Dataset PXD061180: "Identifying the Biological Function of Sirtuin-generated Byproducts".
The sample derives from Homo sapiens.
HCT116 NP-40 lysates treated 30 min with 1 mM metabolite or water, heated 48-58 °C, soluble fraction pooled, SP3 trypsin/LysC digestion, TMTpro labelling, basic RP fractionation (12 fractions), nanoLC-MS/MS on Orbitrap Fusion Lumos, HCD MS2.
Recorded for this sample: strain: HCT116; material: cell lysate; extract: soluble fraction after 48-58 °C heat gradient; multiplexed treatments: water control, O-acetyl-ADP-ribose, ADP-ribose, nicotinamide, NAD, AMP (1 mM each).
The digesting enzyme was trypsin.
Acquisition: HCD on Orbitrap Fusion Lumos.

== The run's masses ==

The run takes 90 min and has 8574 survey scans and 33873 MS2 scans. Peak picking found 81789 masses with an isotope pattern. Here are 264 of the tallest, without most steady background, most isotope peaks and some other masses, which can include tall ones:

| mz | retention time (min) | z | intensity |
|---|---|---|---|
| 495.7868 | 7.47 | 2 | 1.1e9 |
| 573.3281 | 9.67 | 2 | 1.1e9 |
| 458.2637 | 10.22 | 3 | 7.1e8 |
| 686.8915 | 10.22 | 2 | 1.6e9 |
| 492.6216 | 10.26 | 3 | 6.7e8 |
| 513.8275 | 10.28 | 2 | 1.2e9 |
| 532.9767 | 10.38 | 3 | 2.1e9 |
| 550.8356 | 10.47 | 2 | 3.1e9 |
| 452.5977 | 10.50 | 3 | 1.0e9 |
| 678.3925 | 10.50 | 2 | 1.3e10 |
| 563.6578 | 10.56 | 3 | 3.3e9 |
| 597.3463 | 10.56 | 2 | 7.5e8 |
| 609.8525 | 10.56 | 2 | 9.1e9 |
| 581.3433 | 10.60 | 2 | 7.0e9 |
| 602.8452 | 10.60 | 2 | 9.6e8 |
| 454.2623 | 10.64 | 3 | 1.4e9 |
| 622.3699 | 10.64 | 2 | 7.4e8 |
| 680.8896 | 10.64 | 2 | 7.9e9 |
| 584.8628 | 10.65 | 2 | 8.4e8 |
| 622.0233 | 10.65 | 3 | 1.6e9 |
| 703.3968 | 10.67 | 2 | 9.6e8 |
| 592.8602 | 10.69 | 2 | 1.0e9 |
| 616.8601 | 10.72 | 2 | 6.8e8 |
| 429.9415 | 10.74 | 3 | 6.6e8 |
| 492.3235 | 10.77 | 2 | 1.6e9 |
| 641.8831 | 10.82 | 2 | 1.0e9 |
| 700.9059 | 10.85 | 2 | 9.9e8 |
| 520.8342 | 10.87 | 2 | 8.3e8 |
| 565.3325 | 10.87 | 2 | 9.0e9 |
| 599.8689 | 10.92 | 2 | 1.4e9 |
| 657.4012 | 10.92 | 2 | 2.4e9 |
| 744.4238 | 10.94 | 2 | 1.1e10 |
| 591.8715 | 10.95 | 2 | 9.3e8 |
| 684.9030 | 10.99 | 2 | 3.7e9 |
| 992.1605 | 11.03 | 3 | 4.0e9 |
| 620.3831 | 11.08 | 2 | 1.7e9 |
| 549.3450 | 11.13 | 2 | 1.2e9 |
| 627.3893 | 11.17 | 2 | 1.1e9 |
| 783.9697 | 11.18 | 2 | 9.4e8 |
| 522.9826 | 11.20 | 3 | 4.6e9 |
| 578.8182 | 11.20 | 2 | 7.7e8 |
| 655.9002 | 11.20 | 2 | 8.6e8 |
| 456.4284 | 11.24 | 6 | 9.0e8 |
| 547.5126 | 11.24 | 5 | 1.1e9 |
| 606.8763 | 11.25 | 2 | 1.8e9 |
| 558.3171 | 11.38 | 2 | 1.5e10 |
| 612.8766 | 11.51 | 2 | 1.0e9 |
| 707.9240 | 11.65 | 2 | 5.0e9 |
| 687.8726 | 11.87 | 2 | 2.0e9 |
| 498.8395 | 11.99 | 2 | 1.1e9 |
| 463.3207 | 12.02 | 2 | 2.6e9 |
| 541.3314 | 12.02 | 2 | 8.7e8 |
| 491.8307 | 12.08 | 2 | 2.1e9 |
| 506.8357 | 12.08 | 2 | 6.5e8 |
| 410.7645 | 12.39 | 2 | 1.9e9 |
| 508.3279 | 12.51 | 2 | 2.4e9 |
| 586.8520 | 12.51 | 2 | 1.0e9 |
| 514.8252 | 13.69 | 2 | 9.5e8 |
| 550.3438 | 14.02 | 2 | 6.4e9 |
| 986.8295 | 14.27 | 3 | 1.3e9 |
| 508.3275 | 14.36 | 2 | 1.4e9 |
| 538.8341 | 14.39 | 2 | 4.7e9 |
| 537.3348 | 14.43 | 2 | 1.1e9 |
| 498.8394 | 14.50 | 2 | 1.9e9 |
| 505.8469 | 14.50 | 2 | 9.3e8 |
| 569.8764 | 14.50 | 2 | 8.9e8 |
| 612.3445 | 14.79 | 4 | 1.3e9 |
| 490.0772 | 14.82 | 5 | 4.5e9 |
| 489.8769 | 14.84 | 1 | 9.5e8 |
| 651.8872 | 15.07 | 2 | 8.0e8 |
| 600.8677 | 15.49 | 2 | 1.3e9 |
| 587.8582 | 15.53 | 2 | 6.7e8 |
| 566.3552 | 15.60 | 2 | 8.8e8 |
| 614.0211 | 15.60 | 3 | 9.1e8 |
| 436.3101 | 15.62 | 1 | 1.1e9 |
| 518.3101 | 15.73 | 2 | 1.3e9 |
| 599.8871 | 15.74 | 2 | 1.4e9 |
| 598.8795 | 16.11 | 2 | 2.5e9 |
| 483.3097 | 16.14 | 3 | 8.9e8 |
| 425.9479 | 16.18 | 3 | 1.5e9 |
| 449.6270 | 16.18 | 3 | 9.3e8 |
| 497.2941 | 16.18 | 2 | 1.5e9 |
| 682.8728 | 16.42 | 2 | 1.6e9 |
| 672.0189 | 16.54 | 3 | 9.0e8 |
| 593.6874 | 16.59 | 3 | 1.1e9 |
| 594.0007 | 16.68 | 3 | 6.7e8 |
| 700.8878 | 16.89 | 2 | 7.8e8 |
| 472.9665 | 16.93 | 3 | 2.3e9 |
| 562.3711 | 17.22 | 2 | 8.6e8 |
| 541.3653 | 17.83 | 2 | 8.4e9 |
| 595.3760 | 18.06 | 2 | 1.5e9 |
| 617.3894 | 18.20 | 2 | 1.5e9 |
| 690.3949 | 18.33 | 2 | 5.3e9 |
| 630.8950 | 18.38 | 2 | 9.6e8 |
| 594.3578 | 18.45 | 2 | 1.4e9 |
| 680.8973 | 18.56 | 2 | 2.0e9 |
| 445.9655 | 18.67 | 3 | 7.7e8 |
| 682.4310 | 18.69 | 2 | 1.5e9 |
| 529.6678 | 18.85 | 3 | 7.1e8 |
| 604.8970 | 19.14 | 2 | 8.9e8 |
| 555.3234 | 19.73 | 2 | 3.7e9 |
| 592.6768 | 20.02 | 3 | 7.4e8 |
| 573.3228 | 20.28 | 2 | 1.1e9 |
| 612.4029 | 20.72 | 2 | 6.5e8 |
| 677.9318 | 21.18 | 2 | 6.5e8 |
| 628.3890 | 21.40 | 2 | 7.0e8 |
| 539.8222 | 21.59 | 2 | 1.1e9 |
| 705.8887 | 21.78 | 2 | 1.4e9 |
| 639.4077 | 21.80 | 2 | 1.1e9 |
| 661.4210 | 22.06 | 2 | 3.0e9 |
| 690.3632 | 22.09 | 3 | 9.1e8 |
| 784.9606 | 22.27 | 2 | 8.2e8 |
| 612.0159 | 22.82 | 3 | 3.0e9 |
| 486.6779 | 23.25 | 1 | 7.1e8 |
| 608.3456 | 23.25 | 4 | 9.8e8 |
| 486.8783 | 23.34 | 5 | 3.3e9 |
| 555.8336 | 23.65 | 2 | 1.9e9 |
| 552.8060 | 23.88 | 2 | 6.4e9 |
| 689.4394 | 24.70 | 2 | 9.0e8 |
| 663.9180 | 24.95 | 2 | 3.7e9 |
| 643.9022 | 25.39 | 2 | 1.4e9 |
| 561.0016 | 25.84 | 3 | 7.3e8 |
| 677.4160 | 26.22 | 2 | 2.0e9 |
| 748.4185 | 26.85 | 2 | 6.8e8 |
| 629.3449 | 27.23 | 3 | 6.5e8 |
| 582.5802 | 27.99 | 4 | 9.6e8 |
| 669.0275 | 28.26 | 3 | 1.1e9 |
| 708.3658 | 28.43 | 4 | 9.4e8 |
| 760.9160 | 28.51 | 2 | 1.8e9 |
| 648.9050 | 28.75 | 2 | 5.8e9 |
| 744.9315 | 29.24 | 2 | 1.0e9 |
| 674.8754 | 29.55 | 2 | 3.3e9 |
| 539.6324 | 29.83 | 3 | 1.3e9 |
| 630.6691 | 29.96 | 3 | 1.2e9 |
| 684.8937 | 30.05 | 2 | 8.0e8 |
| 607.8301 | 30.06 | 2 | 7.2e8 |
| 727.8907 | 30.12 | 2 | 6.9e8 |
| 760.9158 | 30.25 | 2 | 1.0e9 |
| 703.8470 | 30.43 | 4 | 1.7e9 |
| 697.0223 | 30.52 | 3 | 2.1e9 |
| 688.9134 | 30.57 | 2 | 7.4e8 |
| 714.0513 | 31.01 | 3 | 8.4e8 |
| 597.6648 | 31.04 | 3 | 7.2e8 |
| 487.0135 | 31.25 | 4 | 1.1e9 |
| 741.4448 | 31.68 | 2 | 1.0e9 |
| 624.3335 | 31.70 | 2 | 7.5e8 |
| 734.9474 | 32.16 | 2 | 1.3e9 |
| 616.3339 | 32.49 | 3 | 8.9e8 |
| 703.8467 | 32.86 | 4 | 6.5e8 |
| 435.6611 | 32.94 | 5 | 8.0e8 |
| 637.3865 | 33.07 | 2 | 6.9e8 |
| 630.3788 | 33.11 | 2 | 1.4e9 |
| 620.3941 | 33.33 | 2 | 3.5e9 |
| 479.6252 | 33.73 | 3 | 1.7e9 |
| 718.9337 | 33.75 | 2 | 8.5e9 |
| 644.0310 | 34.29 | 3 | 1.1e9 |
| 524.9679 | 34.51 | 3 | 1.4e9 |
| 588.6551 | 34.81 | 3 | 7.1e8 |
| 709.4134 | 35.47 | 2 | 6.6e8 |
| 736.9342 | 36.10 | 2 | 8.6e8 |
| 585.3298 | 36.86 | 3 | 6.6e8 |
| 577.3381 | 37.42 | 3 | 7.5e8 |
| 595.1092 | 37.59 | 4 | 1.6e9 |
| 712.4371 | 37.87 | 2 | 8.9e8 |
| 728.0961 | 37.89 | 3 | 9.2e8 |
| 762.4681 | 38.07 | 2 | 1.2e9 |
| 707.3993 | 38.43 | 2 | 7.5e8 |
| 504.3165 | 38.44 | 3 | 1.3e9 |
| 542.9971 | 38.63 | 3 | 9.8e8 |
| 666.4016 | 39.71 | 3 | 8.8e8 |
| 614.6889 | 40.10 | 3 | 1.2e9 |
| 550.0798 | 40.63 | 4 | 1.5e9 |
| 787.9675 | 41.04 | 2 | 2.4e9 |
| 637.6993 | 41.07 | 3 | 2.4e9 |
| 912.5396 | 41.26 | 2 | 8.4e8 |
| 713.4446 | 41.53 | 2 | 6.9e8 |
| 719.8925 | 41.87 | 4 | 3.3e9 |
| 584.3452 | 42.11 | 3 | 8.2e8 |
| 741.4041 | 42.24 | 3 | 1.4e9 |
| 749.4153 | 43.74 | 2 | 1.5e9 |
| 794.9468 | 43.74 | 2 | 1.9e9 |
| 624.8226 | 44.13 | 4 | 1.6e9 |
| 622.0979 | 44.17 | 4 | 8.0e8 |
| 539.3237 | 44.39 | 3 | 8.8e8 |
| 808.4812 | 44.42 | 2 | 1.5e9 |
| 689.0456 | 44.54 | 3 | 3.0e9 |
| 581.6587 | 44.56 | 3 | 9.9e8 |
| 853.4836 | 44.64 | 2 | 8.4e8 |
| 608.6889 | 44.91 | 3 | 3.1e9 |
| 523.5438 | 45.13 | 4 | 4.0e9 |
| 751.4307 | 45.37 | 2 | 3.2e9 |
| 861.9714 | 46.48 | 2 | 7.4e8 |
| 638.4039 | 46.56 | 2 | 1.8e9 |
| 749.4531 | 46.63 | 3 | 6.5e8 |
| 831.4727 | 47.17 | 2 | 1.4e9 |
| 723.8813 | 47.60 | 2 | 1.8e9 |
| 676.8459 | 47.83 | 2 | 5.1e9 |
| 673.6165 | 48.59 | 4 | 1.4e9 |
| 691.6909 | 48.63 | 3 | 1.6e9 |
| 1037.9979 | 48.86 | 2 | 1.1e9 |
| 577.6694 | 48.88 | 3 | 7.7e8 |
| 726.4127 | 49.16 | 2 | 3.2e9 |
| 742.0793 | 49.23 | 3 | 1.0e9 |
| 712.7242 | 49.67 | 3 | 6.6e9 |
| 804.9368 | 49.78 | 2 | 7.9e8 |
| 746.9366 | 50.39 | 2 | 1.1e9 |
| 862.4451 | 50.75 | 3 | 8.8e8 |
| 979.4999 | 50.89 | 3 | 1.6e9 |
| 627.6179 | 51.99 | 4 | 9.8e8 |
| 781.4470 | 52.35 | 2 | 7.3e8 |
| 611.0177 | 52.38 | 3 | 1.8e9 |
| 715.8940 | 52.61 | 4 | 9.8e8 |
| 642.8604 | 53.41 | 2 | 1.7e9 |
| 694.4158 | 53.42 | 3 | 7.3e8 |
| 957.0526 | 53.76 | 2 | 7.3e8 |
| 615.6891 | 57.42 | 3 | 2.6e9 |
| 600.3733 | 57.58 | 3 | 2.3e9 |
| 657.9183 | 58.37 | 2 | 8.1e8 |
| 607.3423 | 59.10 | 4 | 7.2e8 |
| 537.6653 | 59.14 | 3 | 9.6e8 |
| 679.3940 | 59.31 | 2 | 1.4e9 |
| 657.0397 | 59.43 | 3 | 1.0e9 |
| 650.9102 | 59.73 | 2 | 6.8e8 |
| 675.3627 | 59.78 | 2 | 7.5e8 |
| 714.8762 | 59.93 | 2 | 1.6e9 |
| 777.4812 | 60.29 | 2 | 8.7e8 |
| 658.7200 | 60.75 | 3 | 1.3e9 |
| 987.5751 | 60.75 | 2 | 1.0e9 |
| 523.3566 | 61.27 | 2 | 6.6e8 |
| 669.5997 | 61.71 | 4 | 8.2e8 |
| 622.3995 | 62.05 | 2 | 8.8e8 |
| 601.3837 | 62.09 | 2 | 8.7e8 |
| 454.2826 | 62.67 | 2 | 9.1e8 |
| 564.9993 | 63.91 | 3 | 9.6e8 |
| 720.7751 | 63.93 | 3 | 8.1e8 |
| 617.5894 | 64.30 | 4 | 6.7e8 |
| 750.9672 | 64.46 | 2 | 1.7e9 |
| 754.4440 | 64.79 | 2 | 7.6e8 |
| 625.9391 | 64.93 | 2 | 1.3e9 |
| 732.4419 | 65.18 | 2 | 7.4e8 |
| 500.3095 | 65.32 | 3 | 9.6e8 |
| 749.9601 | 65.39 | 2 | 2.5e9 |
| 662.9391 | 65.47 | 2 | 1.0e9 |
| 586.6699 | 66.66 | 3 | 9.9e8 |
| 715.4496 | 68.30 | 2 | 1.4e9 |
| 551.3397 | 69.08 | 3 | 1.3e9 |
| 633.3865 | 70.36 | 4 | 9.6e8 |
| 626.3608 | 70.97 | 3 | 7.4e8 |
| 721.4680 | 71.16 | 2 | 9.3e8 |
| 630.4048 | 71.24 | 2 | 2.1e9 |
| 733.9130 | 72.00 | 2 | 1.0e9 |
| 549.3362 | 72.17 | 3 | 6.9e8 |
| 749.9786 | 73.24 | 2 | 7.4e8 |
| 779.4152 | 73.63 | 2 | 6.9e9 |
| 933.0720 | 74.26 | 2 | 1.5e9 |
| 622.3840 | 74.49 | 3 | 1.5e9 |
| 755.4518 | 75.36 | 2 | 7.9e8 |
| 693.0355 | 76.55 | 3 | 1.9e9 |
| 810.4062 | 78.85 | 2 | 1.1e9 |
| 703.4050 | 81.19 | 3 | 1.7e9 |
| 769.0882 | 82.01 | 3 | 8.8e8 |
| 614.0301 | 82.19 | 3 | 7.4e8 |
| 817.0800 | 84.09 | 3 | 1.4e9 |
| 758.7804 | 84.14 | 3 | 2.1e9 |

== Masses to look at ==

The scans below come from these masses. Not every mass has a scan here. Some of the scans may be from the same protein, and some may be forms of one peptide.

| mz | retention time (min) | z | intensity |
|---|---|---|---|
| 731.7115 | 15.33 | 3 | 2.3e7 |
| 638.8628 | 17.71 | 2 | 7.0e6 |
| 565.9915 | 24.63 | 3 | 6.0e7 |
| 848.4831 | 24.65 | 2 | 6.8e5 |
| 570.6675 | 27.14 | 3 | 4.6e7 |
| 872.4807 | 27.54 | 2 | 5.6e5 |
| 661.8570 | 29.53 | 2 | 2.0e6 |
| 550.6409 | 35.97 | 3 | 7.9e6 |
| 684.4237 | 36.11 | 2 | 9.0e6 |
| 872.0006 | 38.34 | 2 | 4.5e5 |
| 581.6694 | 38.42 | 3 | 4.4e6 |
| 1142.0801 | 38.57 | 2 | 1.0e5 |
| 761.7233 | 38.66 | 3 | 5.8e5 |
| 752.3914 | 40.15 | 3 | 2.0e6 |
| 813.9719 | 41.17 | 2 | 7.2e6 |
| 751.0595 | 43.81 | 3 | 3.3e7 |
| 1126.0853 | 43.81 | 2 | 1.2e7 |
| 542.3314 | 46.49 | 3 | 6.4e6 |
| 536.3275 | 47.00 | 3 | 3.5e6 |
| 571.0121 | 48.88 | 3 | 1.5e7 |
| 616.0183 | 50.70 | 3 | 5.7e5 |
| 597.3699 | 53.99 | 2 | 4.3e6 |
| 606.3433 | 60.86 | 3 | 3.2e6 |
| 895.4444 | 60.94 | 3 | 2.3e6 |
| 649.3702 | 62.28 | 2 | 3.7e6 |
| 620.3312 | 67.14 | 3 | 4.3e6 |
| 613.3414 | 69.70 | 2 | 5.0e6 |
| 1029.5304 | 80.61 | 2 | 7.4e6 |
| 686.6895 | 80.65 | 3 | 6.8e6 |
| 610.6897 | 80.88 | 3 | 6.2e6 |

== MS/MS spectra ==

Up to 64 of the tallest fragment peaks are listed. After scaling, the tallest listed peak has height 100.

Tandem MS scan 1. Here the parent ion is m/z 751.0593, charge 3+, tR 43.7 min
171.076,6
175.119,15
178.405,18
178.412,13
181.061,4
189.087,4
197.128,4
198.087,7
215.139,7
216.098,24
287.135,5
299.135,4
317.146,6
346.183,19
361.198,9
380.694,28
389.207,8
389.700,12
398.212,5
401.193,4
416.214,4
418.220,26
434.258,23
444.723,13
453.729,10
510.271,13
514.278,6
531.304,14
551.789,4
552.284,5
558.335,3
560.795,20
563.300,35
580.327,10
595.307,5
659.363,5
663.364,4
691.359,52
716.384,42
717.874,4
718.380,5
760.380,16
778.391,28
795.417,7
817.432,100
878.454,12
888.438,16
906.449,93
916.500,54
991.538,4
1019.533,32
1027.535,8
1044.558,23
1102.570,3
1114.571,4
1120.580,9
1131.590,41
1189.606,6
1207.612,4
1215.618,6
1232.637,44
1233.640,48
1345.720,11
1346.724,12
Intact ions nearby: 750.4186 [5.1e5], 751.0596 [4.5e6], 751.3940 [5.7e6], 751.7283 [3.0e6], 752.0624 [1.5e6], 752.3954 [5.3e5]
Peak identities: 175.119: y1 +R, 361.198: y2 +W, 418.220: y3 +G, 531.304: y4 +I, 659.363: y5 +Q, 716.384: y6 +G, 817.432: y7 +T, 916.500: y8 +V, 1044.558: y9 +Q, 1131.590: y10 +S, 1232.637: y11 +T, 1345.720: y12 +I, 434.258: b1 +(+304.21)-E, 563.300: b2 +E, 691.359: b3 +Q, 778.391: b4 +S, 906.449: b5 +Q, 1019.533: b6 +I, 1120.580: b7 +T, 1207.612: b8 +S, 401.193: y3-NH3, 514.278: y4-NH3, 1027.535: y9-NH3, 1114.571: y10-NH3, 1215.618: y11-NH3, 760.380: b4-H2O, 888.438: b5-H2O, 1102.570: b7-H2O, 1189.606: b8-H2O, 663.364: a3, 878.454: a5, 991.538: a6, 171.076: internal-TS-H2O, 189.087: internal-TS, 197.128: internal-IT-H2O, 198.087: internal-QS-H2O, 215.139: internal-IT, 216.098: internal-QS, 287.135: internal-TGQ, 299.135: internal-TSQ-H2O, 317.146: internal-TSQ, 416.214: internal-TSQV, 1233.640: y11 13C, 1346.724: y12 13C
First choice: (+304.21)-EEQSQITSQVTGQIGWR, firm, 99%

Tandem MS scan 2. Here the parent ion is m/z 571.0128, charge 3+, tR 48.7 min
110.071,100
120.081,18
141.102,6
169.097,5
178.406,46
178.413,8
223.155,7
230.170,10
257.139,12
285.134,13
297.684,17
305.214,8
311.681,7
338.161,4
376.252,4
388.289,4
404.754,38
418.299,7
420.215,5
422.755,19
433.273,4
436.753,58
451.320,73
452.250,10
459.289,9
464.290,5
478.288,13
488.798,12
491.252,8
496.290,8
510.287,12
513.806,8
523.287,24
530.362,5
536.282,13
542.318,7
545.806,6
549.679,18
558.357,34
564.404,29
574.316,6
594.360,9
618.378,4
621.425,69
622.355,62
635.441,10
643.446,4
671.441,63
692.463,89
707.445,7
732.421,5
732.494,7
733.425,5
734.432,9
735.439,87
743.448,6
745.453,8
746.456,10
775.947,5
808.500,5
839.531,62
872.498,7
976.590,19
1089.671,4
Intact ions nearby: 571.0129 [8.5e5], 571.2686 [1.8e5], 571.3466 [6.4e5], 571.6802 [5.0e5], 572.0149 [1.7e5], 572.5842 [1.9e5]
Peak identities: 451.320: y1 +K(+304.21), 564.404: y2 +L, 621.425: y3 +G, 692.463: y4 +A, 839.531: y5 +F, 976.590: y6 +H, 488.798: y6++, 1089.671: y7 +I, 452.250: b1 +(+304.21)-M(+15.99), 523.287: b2 +A, 622.355: b3 +V, 735.439: b4 +I, 872.498: b5 +H, 436.753: b5++, 510.287: b6++ +F, 545.806: b7++ +A, 574.316: b8++ +G, 459.289: b2-CH4SO, 558.357: b3-CH4SO, 671.441: b4-CH4SO, 808.500: b5-CH4SO, 594.360: a3, 707.445: a4, 549.679: parent-CH4SO+++, 257.139: internal-HF-CO, 285.134: internal-HF, 110.071: immonium H, 120.081: immonium F, 305.214: whole tag
First choice: (+304.21)-M(+15.99)AVIHFAGLK(+304.21), firm, 99%

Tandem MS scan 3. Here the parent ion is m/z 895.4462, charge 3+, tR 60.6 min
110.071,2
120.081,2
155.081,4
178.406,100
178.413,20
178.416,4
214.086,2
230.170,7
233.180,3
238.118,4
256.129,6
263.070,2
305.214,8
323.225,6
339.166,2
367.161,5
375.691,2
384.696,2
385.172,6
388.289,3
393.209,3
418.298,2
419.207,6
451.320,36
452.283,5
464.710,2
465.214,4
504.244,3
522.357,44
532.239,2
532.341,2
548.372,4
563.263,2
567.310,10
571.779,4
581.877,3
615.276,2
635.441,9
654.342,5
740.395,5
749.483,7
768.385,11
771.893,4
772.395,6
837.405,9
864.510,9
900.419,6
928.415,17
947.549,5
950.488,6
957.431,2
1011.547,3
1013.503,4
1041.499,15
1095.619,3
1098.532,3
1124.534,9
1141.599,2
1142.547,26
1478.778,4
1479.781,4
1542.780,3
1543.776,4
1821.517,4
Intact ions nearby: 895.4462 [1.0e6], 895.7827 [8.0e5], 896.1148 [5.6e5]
Peak identities: 451.320: y1 +K(+304.21), 522.357: y2 +A, 635.441: y3 +L, 749.483: y4 +N, 864.510: y5 +D, 1011.547: y6 +M(+15.99), 1542.780: y11, 771.893: y11++, 452.283: b1 +(+304.21)-F, 567.310: b2 +D, 654.342: b3 +S, 768.385: b4 +N, 928.415: b5 +C(+57.02), 1041.499: b6 +I, 1142.547: b7 +T, 947.549: y6-CH4SO, 1478.778: y11-CH4SO, 1124.534: b7-H2O, 740.395: a4, 900.419: a5, 1013.503: a6, 155.081: internal-PG, 238.118: internal-TPG-H2O, 256.129: internal-TPG, 263.070: internal-M(+15.99)D, 385.172: internal-PGTE, 532.239: internal-PGTEF, 120.081: immonium F, 305.214: whole tag, 772.395: y11++ 13C, 1479.781: y11-CH4SO 13C, 1543.776: y11 13C
First choice: (+304.21)-FDSNC(+57.02)ITPGTEFM(+15.99)DNLAK(+304.21), firm, 99%

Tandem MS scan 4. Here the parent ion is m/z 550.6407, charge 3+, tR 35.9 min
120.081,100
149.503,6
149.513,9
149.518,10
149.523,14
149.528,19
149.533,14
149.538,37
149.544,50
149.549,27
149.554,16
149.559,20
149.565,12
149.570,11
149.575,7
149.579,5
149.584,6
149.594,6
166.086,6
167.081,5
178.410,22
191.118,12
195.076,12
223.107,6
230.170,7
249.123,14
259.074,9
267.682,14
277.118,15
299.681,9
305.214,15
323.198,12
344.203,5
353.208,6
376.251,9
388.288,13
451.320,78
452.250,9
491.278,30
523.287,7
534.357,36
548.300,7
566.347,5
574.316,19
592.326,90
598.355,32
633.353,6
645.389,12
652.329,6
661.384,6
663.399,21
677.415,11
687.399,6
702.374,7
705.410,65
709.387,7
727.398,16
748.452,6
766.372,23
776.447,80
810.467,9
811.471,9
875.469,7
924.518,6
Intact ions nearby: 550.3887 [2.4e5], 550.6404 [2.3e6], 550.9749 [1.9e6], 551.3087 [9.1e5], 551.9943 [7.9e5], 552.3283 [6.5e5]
Peak identities: 451.320: y1 +K(+304.21), 598.355: y2 +M(+15.99), 299.681: y2++, 727.398: y3 +E, 376.251: b1 +(+304.21)-A, 491.278: b2 +D, 592.326: b3 +T, 705.410: b4 +L, 776.447: b5 +A, 534.357: y2-CH4SO, 267.682: y2-CH4SO++, 663.399: y3-CH4SO, 709.387: y3-H2O, 810.467: y4-CH4SO, 574.316: b3-H2O, 687.399: b4-H2O, 677.415: a4, 748.452: a5, 249.123: internal-FE-CO, 277.118: internal-FE, 120.081: immonium F, 305.214: whole tag, 811.471: y4-CH4SO 13C
First choice: (+304.21)-ADTLAFEM(+15.99)K(+304.21), firm, 99%

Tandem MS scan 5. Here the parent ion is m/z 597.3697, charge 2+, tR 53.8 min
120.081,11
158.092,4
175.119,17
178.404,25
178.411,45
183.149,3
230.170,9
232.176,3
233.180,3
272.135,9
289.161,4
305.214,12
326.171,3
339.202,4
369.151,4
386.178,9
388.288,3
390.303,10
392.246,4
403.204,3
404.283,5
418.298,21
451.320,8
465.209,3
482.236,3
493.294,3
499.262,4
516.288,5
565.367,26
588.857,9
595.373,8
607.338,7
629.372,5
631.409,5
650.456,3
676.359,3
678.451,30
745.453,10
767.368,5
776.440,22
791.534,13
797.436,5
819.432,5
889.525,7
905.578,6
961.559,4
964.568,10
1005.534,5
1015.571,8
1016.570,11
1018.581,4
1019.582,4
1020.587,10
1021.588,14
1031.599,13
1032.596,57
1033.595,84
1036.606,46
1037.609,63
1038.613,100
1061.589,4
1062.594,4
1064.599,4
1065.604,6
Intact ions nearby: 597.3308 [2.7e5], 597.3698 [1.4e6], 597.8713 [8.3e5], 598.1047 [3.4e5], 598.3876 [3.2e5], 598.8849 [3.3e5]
Peak identities: 175.119: y1 +R, 289.161: y2 +N, 516.288: y5 +GGL, 629.372: y6 +I, 776.440: y7 +F, 418.298: b1 +(+304.21)-L, 565.367: b2 +F, 678.451: b3 +I, 905.578: b6 +GGL, 158.092: y1-NH3, 272.135: y2-NH3, 499.262: y5-NH3, 390.303: a1, 650.456: a3, 588.857: parent-NH3++, 120.081: immonium F, 305.214: whole tag
First choice: (+304.21)-LFIGGLNR, fair, 70%; none of these, speculative, 30%

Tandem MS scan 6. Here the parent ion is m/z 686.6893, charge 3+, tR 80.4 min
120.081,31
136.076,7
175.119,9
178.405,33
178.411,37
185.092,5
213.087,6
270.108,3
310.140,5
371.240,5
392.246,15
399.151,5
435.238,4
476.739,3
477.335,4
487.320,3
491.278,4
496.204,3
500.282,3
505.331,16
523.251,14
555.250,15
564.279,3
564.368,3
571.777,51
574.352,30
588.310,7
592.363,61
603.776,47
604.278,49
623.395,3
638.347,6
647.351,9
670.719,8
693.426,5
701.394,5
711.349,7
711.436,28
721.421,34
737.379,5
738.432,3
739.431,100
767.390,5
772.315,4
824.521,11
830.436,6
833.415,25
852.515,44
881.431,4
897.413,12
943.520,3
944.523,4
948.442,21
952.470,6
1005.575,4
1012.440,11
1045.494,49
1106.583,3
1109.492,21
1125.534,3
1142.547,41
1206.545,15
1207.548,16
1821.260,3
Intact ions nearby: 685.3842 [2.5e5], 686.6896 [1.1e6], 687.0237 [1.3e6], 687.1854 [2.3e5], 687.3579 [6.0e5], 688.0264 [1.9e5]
Peak identities: 175.119: y1 +R, 435.238: y3 +LM(+15.99), 564.279: y4 +E, 711.349: y5 +F, 897.413: y7 +GE, 1012.440: y8 +D, 1109.492: y9 +P, 555.250: y9++, 1206.545: y10 +P, 603.776: y10++, 392.246: b1 +(+304.21)-S, 505.331: b2 +I, 592.363: b3 +S, 739.431: b4 +F, 852.515: b5 +I, 371.240: y3-CH4SO, 500.282: y4-CH4SO, 647.351: y5-CH4SO, 833.415: y7-CH4SO, 948.442: y8-CH4SO, 1045.494: y9-CH4SO, 523.251: y9-CH4SO++, 1142.547: y10-CH4SO, 571.777: y10-CH4SO++, 487.320: b2-H2O, 574.352: b3-H2O, 721.421: b4-H2O, 477.335: a2, 564.368: a3, 711.436: a4, 824.521: a5, 185.092: internal-PD-CO, 213.087: internal-PD, 270.108: internal-PDG, 310.140: internal-PPD, 399.151: internal-PDGE, 496.204: internal-PPDGE, 120.081: immonium F, 604.278: y10++ 13C, 1207.548: y10 13C
First choice: (+304.21)-SISFIPPDGEFELM(+15.99)R, firm, 99%

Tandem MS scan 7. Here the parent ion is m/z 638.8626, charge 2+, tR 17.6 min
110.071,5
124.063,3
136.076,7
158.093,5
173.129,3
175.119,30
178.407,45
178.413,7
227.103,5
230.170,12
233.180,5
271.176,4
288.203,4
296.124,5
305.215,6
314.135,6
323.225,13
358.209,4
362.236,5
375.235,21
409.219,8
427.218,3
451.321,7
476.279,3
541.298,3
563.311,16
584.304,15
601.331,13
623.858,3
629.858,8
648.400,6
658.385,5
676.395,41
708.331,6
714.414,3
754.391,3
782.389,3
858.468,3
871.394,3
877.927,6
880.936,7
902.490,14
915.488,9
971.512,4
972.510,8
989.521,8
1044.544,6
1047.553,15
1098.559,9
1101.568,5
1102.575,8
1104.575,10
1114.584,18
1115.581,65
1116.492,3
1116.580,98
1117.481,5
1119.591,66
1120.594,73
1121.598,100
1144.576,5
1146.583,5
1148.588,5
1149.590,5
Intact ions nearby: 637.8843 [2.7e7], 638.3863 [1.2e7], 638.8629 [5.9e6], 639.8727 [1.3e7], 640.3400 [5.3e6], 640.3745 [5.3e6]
Peak identities: 175.119: y1 +R, 288.203: y2 +L, 375.235: y3 +S, 601.331: y5 +PE, 714.414: y6 +L, 858.468: y8 +GS, 915.488: y9 +G, 362.236: b1 +(+304.21)-G, 476.279: b3 +GG, 563.311: b4 +S, 676.395: b5 +L, 902.490: b7 +PE, 989.521: b8 +S, 158.093: y1-NH3, 271.176: y2-NH3, 358.209: y3-NH3, 584.304: y5-NH3, 658.385: b5-H2O, 971.512: b8-H2O, 648.400: a5, 629.858: parent-H2O++, 296.124: internal-PES-H2O, 314.135: internal-PES, 427.218: internal-SLPE, 305.215: whole tag
First choice: (+304.21)-GGGSLPESLR, firm, 99%

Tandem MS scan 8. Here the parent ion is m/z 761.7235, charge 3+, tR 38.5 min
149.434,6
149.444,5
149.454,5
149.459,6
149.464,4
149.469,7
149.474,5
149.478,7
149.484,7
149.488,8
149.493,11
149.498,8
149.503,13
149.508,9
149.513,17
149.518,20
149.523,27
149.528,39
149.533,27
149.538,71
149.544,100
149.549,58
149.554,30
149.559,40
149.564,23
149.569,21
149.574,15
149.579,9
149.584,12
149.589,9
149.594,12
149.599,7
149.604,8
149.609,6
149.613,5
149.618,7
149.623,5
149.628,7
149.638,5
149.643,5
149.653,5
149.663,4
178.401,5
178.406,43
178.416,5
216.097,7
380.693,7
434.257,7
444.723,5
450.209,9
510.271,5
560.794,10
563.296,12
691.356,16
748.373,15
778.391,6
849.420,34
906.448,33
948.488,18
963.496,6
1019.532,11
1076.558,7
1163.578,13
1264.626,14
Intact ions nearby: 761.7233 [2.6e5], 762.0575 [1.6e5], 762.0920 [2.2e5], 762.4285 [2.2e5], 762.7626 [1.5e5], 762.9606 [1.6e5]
Against scan 1, this peptide measures about 31.99 Da heavier. Recurring here: scan 1's b1, b2, b3, b4, b5 and b6. Moved by the same mass: that scan's y3 to 450.209, y6 to 748.373, y7 to 849.420, y8 to 948.488, y10 to 1163.578.
Peak identities: 450.209: y3 +GW(+31.99)R, 748.373: y6 +GQI, 849.420: y7 +T, 948.488: y8 +V, 1163.578: y10 +SQ, 1264.626: y11 +T, 434.257: b1 +(+304.21)-E, 563.296: b2 +E, 691.356: b3 +Q, 778.391: b4 +S, 906.448: b5 +Q, 1019.532: b6 +I
First choice: (+304.21)-EEQSQITSQVTGQIGW(+31.99)R, good, 85%; none of these, speculative, 15%

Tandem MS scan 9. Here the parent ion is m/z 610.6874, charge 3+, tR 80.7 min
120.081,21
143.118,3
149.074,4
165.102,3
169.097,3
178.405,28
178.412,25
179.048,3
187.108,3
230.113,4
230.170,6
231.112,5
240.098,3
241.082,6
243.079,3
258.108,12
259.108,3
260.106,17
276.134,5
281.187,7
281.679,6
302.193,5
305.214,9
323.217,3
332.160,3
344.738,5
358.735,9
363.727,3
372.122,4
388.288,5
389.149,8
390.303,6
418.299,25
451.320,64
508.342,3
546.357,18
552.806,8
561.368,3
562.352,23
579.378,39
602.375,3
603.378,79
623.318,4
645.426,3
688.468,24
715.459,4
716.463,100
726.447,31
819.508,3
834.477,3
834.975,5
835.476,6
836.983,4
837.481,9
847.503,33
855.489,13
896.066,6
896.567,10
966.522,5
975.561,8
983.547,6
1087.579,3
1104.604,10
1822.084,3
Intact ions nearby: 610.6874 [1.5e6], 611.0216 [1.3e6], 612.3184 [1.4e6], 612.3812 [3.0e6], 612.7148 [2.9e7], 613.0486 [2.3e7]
Peak identities: 451.320: y1 +K(+304.21), 579.378: y2 +Q, 726.447: y3 +F, 363.727: y3++, 855.489: y4 +E, 983.547: y5 +Q, 418.299: b1 +(+304.21)-L, 546.357: b2 +Q, 603.378: b3 +G, 716.463: b4 +I, 847.503: b5 +M, 975.561: b6 +Q, 1104.604: b7 +E, 561.368: y2-H2O, 562.352: y2-NH3, 281.679: y2-NH3++, 837.481: y4-H2O, 966.522: y5-NH3, 1087.579: b7-NH3, 390.303: a1, 688.468: a4, 819.508: a5, 230.113: internal-QE-CO, 240.098: internal-QE-H2O, 258.108: internal-QE, 260.106: internal-MQ, 276.134: internal-FQ, 389.149: internal-MQE, 120.081: immonium F, 305.214: whole tag
First choice: (+304.21)-LQGIMQEFQK(+304.21), firm, 99%

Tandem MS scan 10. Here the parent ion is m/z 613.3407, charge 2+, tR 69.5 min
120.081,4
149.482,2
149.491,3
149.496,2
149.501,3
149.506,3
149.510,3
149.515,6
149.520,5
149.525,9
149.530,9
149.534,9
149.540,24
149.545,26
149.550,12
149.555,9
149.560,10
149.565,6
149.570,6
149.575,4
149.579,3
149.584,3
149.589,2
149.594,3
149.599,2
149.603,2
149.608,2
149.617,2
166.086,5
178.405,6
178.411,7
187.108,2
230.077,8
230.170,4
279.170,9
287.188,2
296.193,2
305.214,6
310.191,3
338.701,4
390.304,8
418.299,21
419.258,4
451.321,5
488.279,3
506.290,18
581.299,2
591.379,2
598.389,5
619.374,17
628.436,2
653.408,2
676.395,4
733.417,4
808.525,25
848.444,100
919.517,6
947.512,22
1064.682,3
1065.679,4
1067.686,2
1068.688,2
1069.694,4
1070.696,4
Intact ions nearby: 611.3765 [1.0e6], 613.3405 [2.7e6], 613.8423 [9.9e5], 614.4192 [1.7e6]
Peak identities: 166.086: y1 +F, 279.170: y2 +L, 419.258: b1 +(+304.21)-N, 506.290: b2 +S, 619.374: b3 +L, 676.395: b4 +G, 733.417: b5 +G, 848.444: b6 +D, 947.512: b7 +V, 488.279: b2-H2O, 591.379: a3, 919.517: a7, 230.077: internal-GGD, 120.081: immonium F, 305.214: whole tag
First choice: (+304.21)-NSLGGDVLF, firm, 99%

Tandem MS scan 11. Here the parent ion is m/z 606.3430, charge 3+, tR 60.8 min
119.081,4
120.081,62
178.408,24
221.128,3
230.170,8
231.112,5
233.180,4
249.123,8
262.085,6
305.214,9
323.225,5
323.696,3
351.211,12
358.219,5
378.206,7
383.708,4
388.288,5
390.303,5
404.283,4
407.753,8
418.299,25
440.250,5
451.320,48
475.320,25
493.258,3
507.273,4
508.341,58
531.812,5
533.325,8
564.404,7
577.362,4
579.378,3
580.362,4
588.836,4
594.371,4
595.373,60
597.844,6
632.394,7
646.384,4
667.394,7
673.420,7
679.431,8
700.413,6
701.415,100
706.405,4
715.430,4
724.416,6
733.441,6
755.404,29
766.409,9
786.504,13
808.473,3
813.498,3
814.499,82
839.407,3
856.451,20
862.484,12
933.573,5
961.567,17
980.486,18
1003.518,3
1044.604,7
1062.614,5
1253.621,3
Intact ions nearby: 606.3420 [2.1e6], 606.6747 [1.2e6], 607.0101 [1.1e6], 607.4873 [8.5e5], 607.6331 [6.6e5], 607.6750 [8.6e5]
Peak identities: 451.320: y1 +K(+304.21), 508.341: y2 +G, 595.373: y3 +S, 755.404: y4 +C(+57.02), 378.206: y4++, 856.451: y5 +T, 1003.518: y6 +F, 418.299: b1 +(+304.21)-I, 475.320: b2 +G, 701.415: b4 +PE, 814.499: b5 +L, 961.567: b6 +F, 1062.614: b7 +T, 577.362: y3-H2O, 493.258: y6-H2O++, 1044.604: b7-H2O, 390.303: a1, 673.420: a4, 786.504: a5, 933.573: a6, 221.128: internal-FT-CO, 231.112: internal-FT-H2O, 249.123: internal-FT, 262.085: internal-TC(+57.02), 120.081: immonium F, 305.214: whole tag
First choice: (+304.21)-IGPELFTC(+57.02)SGK(+304.21), firm, 99%

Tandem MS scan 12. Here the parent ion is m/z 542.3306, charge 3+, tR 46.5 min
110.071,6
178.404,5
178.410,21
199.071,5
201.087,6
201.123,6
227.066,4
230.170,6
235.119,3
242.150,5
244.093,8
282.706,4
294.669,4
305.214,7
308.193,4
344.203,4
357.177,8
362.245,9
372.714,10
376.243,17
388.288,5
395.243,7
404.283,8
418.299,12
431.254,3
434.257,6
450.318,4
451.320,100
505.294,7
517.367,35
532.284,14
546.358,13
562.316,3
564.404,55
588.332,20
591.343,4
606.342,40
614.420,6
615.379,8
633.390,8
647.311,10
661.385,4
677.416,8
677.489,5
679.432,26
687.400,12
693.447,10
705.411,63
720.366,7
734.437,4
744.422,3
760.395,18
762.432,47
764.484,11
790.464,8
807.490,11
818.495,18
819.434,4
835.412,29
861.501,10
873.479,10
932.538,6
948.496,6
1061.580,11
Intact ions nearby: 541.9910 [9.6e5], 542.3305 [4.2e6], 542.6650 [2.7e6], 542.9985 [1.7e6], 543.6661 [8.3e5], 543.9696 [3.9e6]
Peak identities: 451.320: y1 +K(+304.21), 564.404: y2 +L, 282.706: y2++, 693.447: y3 +E, 764.484: y4 +A, 418.299: b1 +(+304.21)-L, 546.358: b2 +Q, 633.390: b3 +S, 762.432: b4 +E, 861.501: b5 +V, 932.538: b6 +A, 1061.580: b7 +E, 615.379: b3-H2O, 744.422: b4-H2O, 734.437: a4, 305.214: whole tag
First choice: (+304.21)-LQSEVAELK(+304.21), firm, 99%
Another precursor seems to contribute: (+304.21)-EATVIQDLK(+304.21)/3 at m/z 542.33, with 505.294: b2, 606.342: b3, 679.432: y3, 705.411: b4, 807.490: y4, 818.495: b5

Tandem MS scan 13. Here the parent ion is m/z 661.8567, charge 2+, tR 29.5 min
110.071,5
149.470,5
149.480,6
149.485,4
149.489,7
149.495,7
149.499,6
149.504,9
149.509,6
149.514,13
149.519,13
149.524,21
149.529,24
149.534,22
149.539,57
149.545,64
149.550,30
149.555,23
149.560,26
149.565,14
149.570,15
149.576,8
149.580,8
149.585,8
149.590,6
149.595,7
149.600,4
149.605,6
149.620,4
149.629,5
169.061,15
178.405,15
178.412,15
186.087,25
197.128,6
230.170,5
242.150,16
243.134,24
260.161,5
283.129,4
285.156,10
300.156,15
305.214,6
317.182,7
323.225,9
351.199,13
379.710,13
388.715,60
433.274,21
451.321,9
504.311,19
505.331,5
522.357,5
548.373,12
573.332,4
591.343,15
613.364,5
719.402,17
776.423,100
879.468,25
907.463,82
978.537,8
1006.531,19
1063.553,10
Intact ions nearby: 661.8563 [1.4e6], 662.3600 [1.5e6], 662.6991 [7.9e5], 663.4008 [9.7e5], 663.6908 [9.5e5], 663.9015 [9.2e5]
Peak identities: 260.161: y2 +QL, 317.182: y3 +G, 433.274: b1 +(+304.21)-Q, 504.311: b2 +A, 591.343: b3 +S, 719.402: b4 +Q, 776.423: b5 +G, 907.463: b6 +M, 1006.531: b7 +V, 1063.553: b8 +G, 242.150: y2-H2O, 243.134: y2-NH3, 300.156: y3-NH3, 573.332: b3-H2O, 879.468: a6, 978.537: a7, 285.156: internal-VGQ, 305.214: whole tag
First choice: (+304.21)-QASQGMVGQL, firm, 99%

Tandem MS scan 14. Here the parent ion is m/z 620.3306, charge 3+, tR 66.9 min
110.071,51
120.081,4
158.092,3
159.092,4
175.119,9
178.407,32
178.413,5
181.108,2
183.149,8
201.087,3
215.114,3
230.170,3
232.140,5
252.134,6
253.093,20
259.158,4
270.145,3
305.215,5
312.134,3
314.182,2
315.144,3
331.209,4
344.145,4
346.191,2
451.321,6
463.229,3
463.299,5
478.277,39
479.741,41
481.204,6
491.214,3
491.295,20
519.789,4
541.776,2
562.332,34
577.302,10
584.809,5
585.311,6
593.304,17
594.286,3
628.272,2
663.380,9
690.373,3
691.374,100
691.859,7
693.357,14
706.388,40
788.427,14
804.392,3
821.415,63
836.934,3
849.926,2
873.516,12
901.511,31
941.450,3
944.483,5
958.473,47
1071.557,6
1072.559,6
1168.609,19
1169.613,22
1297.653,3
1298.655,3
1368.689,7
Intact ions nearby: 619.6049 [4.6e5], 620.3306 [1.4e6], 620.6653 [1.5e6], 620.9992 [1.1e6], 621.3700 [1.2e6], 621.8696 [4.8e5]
Peak identities: 175.119: y1 +R, 232.140: y2 +G, 331.209: y3 +V, 478.277: y4 +F, 593.304: y5 +D, 706.388: y6 +L, 821.415: y7 +D, 958.473: y8 +H, 479.741: y8++, 1071.557: y9 +I, 1168.609: y10 +P, 584.809: y10++, 1297.653: y11 +E, 1368.689: y12 +A, 491.295: b1 +(+304.21)-W, 562.332: b2 +A, 691.374: b3 +E, 788.427: b4 +P, 901.511: b5 +I, 519.789: b6++ +H, 577.302: b7++ +D, 158.092: y1-NH3, 215.114: y2-NH3, 314.182: y3-NH3, 804.392: y7-NH3, 941.450: y8-NH3, 463.299: a1, 663.380: a3, 873.516: a5, 201.087: internal-AE, 253.093: internal-HD, 344.145: internal-DLD, 463.229: internal-PIHD, 481.204: internal-HDLD, 491.214: internal-DLDF, 110.071: immonium H, 120.081: immonium F, 159.092: immonium W, 305.215: whole tag, 585.311: y10++ 13C, 1072.559: y9 13C, 1169.613: y10 13C, 1298.655: y11 13C
First choice: (+304.21)-WAEPIHDLDFVGR, firm, 99%

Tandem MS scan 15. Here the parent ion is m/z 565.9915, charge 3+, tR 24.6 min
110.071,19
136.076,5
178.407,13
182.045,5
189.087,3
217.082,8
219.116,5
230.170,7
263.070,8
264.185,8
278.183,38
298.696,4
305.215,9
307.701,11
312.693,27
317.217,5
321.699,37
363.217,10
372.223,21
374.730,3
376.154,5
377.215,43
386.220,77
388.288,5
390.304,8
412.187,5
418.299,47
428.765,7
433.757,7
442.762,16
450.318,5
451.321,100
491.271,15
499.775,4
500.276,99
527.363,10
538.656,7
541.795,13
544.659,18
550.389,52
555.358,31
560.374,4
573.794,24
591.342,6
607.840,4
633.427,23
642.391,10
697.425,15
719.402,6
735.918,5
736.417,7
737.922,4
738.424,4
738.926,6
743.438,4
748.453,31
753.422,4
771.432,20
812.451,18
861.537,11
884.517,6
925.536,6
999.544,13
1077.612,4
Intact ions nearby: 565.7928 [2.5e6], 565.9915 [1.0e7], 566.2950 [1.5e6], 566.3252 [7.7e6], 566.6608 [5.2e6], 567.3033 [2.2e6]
Peak identities: 451.321: y1 +K(+304.21), 550.389: y2 +V, 697.425: y3 +M(+15.99), 812.451: y4 +D, 925.536: y5 +L, 418.299: b1 +(+304.21)-L, 555.358: b2 +H, 278.183: b2++, 642.391: b3 +S, 321.699: b3++, 771.432: b4 +E, 386.220: b4++, 884.517: b5 +L, 442.762: b5++, 999.544: b6 +D, 500.276: b6++, 573.794: b7++ +M(+15.99), 633.427: y3-CH4SO, 748.453: y4-CH4SO, 861.537: y5-CH4SO, 1077.612: y7-CH4SO, 312.693: b3-H2O++, 753.422: b4-H2O, 377.215: b4-H2O++, 433.757: b5-H2O++, 491.271: b6-H2O++, 390.304: a1, 527.363: a2, 743.438: a4, 544.659: parent-CH4SO+++, 189.087: internal-SE-CO, 217.082: internal-SE, 263.070: internal-DM(+15.99), 376.154: internal-LDM(+15.99), 110.071: immonium H, 305.215: whole tag
First choice: (+304.21)-LHSELDM(+15.99)VK(+304.21), firm, 99%

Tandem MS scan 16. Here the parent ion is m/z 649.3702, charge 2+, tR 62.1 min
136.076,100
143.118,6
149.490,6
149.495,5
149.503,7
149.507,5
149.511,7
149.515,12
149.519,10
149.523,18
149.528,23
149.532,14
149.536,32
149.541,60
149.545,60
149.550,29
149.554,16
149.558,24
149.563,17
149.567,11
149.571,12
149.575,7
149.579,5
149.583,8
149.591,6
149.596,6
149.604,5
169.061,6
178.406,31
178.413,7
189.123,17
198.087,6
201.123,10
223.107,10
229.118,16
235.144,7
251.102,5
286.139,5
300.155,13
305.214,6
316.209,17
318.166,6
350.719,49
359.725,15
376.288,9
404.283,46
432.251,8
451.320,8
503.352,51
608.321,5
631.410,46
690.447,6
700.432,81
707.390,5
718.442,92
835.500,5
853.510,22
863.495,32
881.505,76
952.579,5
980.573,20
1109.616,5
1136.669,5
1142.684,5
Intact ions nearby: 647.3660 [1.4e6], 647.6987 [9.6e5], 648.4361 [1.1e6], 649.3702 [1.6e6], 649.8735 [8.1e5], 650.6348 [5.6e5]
Peak identities: 189.123: y2 +GL, 318.166: y3 +E, 404.283: b1 +(+304.21)-V, 503.352: b2 +V, 631.410: b3 +Q, 718.442: b4 +S, 881.505: b5 +Y, 980.573: b6 +V, 1109.616: b7 +E, 300.155: y3-H2O, 700.432: b4-H2O, 863.495: b5-H2O, 376.288: a1, 690.447: a4, 853.510: a5, 952.579: a6, 201.123: internal-VE-CO, 223.107: internal-SY-CO, 229.118: internal-VE, 251.102: internal-SY, 286.139: internal-VEG, 136.076: immonium Y, 305.214: whole tag
First choice: (+304.21)-VVQSYVEGL, firm, 99%

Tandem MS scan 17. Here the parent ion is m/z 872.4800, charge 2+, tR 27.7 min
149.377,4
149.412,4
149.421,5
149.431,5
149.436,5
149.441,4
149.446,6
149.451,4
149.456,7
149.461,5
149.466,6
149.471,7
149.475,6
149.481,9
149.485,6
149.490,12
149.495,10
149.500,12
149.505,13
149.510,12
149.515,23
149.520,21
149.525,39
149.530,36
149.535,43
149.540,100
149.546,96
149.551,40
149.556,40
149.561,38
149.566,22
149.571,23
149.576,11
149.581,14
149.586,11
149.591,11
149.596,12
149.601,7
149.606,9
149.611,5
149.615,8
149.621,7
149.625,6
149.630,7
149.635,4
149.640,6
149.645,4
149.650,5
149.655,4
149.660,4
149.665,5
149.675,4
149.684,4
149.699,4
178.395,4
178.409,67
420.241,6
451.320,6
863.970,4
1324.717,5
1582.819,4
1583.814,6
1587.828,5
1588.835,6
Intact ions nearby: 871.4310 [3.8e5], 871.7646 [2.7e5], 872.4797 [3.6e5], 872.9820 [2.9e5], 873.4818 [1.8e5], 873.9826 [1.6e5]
Peak identities: 451.320: y1 +K(+304.21), 1324.717: y10, 420.241: b1 +(+304.21)-D, 863.970: parent-NH3++
First choice: (+304.21)-DGFGLNQGAEK(+304.21), tentative, 60%; none of these, tentative, 40%

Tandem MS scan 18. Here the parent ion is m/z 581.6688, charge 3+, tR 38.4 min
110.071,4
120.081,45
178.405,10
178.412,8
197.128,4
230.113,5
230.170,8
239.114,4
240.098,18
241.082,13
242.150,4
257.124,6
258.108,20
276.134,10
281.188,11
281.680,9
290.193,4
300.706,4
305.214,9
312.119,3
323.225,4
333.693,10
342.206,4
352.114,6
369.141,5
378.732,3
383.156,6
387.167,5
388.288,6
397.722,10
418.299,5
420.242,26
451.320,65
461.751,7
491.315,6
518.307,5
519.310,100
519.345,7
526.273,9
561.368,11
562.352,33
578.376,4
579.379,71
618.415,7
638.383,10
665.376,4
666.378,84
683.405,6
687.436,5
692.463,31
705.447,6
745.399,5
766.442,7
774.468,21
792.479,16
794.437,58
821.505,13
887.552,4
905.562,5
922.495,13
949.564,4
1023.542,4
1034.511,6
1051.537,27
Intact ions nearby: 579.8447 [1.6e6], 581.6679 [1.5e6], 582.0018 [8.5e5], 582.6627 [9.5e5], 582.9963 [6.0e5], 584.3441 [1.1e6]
Peak identities: 451.320: y1 +K(+304.21), 579.379: y2 +Q, 290.193: y2++, 692.463: y3 +I, 821.505: y4 +E, 949.564: y5 +Q, 420.242: b1 +(+304.21)-D, 519.310: b2 +V, 666.378: b3 +F, 794.437: b4 +Q, 922.495: b5 +Q, 1051.537: b6 +E, 561.368: y2-H2O, 562.352: y2-NH3, 281.680: y2-NH3++, 1034.511: b6-NH3, 491.315: a2, 638.383: a3, 766.442: a4, 1023.542: a6, 230.113: internal-QE-CO, 240.098: internal-QE-H2O, 242.150: internal-IQ, 257.124: internal-QQ, 258.108: internal-QE, 276.134: internal-FQ, 120.081: immonium F, 305.214: whole tag
First choice: (+304.21)-DVFQQEIQK(+304.21), firm, 99%

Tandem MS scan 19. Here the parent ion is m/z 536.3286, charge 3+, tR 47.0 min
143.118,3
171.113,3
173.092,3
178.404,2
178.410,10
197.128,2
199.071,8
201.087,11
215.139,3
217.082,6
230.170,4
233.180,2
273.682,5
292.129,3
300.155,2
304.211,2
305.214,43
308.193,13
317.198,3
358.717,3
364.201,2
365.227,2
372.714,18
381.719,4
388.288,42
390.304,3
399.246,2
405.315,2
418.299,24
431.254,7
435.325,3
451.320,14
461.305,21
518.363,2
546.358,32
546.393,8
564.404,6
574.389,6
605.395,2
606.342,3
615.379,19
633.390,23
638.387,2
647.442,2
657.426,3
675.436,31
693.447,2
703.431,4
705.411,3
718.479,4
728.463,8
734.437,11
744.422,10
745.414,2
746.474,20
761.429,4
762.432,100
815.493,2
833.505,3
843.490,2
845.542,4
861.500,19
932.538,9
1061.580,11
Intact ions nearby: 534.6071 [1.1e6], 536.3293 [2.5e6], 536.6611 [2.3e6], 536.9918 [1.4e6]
Against scan 12, the neutral mass is about 18.01 Da lighter. Shared peaks include that scan's b1, b2, b3, b4, b5, b6, y1 and y2. Moved by the same mass: that scan's y3 to 675.436, y4 to 746.474.
Peak identities: 451.320: y1 +K(+304.21), 564.404: y2 +L, 675.436: y3 +E(-18.01), 746.474: y4 +A, 845.542: y5 +V, 418.299: b1 +(+304.21)-L, 546.358: b2 +Q, 633.390: b3 +S, 762.432: b4 +E, 861.500: b5 +V, 932.538: b6 +A, 546.393: y2-H2O, 657.426: y3-H2O, 728.463: y4-H2O, 365.227: y4-NH3++, 615.379: b3-H2O, 744.422: b4-H2O, 843.490: b5-H2O, 390.304: a1, 518.363: a2, 605.395: a3, 734.437: a4, 833.505: a5, 143.118: internal-VA-CO, 171.113: internal-VA, 199.071: internal-SE-H2O, 217.082: internal-SE, 300.155: internal-EVA, 305.214: whole tag
First choice: (+304.21)-LQSEVAE(-18.01)LK(+304.21), fair, 80%; none of these, speculative, 20%

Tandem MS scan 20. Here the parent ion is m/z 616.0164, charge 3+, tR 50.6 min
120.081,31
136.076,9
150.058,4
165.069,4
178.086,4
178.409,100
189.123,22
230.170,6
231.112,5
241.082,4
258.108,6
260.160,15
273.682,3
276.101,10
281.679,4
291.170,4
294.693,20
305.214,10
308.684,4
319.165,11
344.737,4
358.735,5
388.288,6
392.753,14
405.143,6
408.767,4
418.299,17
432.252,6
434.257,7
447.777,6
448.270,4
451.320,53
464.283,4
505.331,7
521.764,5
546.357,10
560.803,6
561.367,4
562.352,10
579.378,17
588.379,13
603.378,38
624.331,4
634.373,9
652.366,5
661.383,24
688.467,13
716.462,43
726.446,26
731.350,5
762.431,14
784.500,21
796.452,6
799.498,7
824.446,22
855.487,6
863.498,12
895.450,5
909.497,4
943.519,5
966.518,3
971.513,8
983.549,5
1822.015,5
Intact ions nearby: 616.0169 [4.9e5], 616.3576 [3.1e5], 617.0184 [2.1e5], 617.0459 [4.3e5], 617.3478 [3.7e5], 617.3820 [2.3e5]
Relative to scan 9, this peptide measures about 15.99 Da heavier. Recurring here: scan 9's b2, b3, b4, y1, y2, y3, y4 and y5. Moved by the same mass: scan 9's b5 to 863.498.
Peak identities: 451.320: y1 +K(+304.21), 579.378: y2 +Q, 726.446: y3 +F, 855.487: y4 +E, 983.549: y5 +Q, 418.299: b1 +(+304.21)-L, 546.357: b2 +Q, 603.378: b3 +G, 716.462: b4 +I, 863.498: b5 +M(+15.99), 561.367: y2-H2O, 562.352: y2-NH3, 281.679: y2-NH3++, 966.518: y5-NH3, 799.498: b5-CH4SO, 688.467: a4, 405.143: internal-M(+15.99)QE, 120.081: immonium F, 305.214: whole tag
First choice: (+304.21)-LQGIM(+15.99)QEFQK(+304.21), firm, 99%

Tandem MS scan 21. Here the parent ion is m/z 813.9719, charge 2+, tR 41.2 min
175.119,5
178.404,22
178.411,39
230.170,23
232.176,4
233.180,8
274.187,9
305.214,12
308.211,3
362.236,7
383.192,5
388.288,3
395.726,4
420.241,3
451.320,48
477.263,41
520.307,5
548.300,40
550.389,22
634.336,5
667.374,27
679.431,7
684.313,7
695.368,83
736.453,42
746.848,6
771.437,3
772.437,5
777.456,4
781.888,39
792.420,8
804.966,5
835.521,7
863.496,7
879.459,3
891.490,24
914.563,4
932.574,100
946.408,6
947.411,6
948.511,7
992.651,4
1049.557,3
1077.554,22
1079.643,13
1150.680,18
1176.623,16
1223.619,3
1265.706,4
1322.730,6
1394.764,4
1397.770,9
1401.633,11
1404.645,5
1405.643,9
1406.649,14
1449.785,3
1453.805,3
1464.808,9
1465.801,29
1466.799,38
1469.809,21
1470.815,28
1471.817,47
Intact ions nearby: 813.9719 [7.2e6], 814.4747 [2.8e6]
Peak identities: 451.320: y1 +K(+304.21), 550.389: y2 +V, 679.431: y3 +E, 736.453: y4 +G, 835.521: y5 +V, 932.574: y6 +P, 1079.643: y7 +F, 1150.680: y8 +A, 1265.706: y9 +D, 362.236: b1 +(+304.21)-G, 477.263: b2 +D, 548.300: b3 +A, 695.368: b4 +F, 792.420: b5 +P, 891.490: b6 +V, 948.511: b7 +G, 1077.554: b8 +E, 1176.623: b9 +V, 914.563: y6-H2O, 520.307: a3, 667.374: a4, 863.496: a6, 1049.557: a8, 804.966: parent-H2O++, 383.192: internal-PVGE, 305.214: whole tag
First choice: (+304.21)-GDAFPVGEVK(+304.21), firm, 99%

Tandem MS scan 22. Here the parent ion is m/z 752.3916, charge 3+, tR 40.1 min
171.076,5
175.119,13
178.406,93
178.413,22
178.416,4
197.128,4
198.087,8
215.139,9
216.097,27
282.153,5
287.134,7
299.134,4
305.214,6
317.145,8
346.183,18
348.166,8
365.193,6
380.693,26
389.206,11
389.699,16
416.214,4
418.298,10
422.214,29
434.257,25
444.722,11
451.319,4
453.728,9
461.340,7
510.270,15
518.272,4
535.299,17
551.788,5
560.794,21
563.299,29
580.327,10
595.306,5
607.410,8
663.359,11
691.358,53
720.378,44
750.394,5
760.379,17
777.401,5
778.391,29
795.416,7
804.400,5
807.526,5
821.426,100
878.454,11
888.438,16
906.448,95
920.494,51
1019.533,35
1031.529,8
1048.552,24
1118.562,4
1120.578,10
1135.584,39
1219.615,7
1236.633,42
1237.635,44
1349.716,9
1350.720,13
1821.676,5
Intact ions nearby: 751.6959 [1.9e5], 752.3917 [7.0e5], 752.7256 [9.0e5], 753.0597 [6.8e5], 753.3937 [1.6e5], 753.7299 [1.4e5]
Against scan 1, the neutral mass is about 4.00 Da heavier. The peaks in common include scan 1's b1, b2, b3, b4, b5, b6, b7 and y1. Shifted by that mass: that scan's y2 to 365.193, y3 to 422.214, y4 to 535.299, y5 to 663.359, y6 to 720.378.
Peak identities: 175.119: y1 +R, 365.193: y2 +W(+3.99), 422.214: y3 +G, 535.299: y4 +I, 663.359: y5 +Q, 720.378: y6 +G, 821.426: y7 +T, 920.494: y8 +V, 1048.552: y9 +Q, 1135.584: y10 +S, 1236.633: y11 +T, 1349.716: y12 +I, 434.257: b1 +(+304.21)-E, 563.299: b2 +E, 691.358: b3 +Q, 778.391: b4 +S, 906.448: b5 +Q, 1019.533: b6 +I, 1120.578: b7 +T, 348.166: y2-NH3, 518.272: y4-NH3, 804.400: y7-NH3, 1031.529: y9-NH3, 1118.562: y10-NH3, 1219.615: y11-NH3, 760.379: b4-H2O, 888.438: b5-H2O, 750.394: a4, 878.454: a5, 197.128: internal-IT-H2O, 198.087: internal-QS-H2O, 215.139: internal-IT, 216.097: internal-QS, 287.134: internal-TGQ, 299.134: internal-TSQ-H2O, 317.145: internal-TSQ, 416.214: internal-TSQV, 305.214: whole tag, 1237.635: y11 13C, 1350.720: y12 13C
First choice: (+304.21)-EEQSQITSQVTGQIGW(+3.99)R, good, 90%

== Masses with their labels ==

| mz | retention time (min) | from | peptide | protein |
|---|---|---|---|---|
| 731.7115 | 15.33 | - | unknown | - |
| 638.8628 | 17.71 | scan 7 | (+304.21)-GGGSLPESLR | GALE |
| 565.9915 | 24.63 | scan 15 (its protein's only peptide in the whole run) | (+304.21)-LHSELDM(+15.99)VK(+304.21) | TOM1L1 (rests on one peptide) |
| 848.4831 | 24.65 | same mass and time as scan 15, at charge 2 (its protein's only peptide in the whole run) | (+304.21)-LHSELDM(+15.99)VK(+304.21) | TOM1L1 (rests on one peptide) |
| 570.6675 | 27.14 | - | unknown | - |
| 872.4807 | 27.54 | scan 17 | (+304.21)-DGFGLNQGAEK(+304.21) (uncertain) | AKAP9, if the peptide is right |
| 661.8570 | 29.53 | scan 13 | (+304.21)-QASQGMVGQL | RUVBL2 |
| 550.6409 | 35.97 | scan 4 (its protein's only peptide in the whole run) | (+304.21)-ADTLAFEM(+15.99)K(+304.21) | HOOK1 (rests on one peptide) |
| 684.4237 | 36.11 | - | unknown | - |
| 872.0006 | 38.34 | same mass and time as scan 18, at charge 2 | (+304.21)-DVFQQEIQK(+304.21) | AKAP9 |
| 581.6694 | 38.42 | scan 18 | (+304.21)-DVFQQEIQK(+304.21) | AKAP9 |
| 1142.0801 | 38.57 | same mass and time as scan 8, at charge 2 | (+304.21)-EEQSQITSQVTGQIGW(+31.99)R | AP2M1 |
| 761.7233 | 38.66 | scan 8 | (+304.21)-EEQSQITSQVTGQIGW(+31.99)R | AP2M1 |
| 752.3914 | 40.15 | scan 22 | (+304.21)-EEQSQITSQVTGQIGW(+3.99)R | AP2M1 |
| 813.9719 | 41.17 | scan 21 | (+304.21)-GDAFPVGEVK(+304.21) | TOP3B |
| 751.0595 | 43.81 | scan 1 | (+304.21)-EEQSQITSQVTGQIGWR | AP2M1 |
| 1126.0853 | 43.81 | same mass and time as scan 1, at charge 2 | (+304.21)-EEQSQITSQVTGQIGWR | AP2M1 |
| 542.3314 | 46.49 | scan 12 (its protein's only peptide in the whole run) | (+304.21)-LQSEVAELK(+304.21) | IST1 (rests on one peptide) |
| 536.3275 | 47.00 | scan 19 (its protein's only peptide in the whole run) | (+304.21)-LQSEVAE(-18.01)LK(+304.21) (uncertain) | IST1, if the peptide is right (rests on one peptide) |
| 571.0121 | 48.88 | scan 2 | (+304.21)-M(+15.99)AVIHFAGLK(+304.21) | GALE |
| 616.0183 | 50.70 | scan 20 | (+304.21)-LQGIM(+15.99)QEFQK(+304.21) | AKAP9 |
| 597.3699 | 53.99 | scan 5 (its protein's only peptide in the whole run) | (+304.21)-LFIGGLNR (uncertain) | RBMY1B (or a close relative), if the peptide is right (rests on one peptide) |
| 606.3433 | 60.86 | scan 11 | (+304.21)-IGPELFTC(+57.02)SGK(+304.21) | TOP3B |
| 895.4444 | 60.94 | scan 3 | (+304.21)-FDSNC(+57.02)ITPGTEFM(+15.99)DNLAK(+304.21) | XRN2 |
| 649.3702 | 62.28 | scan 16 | (+304.21)-VVQSYVEGL | XRN2 |
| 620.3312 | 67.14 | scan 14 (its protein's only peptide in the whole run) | (+304.21)-WAEPIHDLDFVGR | TRMT1 (rests on one peptide) |
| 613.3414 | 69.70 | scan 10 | (+304.21)-NSLGGDVLF | XRN2 |
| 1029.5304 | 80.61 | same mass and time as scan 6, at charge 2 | (+304.21)-SISFIPPDGEFELM(+15.99)R | AP2M1 |
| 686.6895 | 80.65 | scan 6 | (+304.21)-SISFIPPDGEFELM(+15.99)R | AP2M1 |
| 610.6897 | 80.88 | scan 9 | (+304.21)-LQGIMQEFQK(+304.21) | AKAP9 |

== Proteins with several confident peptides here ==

- Scans 1, 6, 8 and 22: 2 peptides of AP-2 complex subunit mu (AP2M1, Q96CW1). These scans cover residues 146-162 and 262-276 of its 435 residues.
- Scans 2 and 7: 2 peptides of UDP-glucose 4-epimerase (GALE, Q14376). These scans cover residues 41-50 and 83-92 of its 348 residues.
- Scans 3, 10 and 16: 3 peptides of 5'-3' exoribonuclease 2 (XRN2, Q9H0D6). These scans cover residues 155-172, 538-546 and 677-685 of its 950 residues.
- Scans 9, 18 and 20: 2 peptides of A-kinase anchor protein 9 (AKAP9, Q99996). These scans cover residues 2081-2089 and 3436-3445 of its 3907 residues. Scan 17 may belong here too.
- Scans 11 and 21: 2 peptides of DNA topoisomerase 3-beta-1 (TOP3B, O95985). These scans cover residues 435-445 and 473-482 of its 862 residues.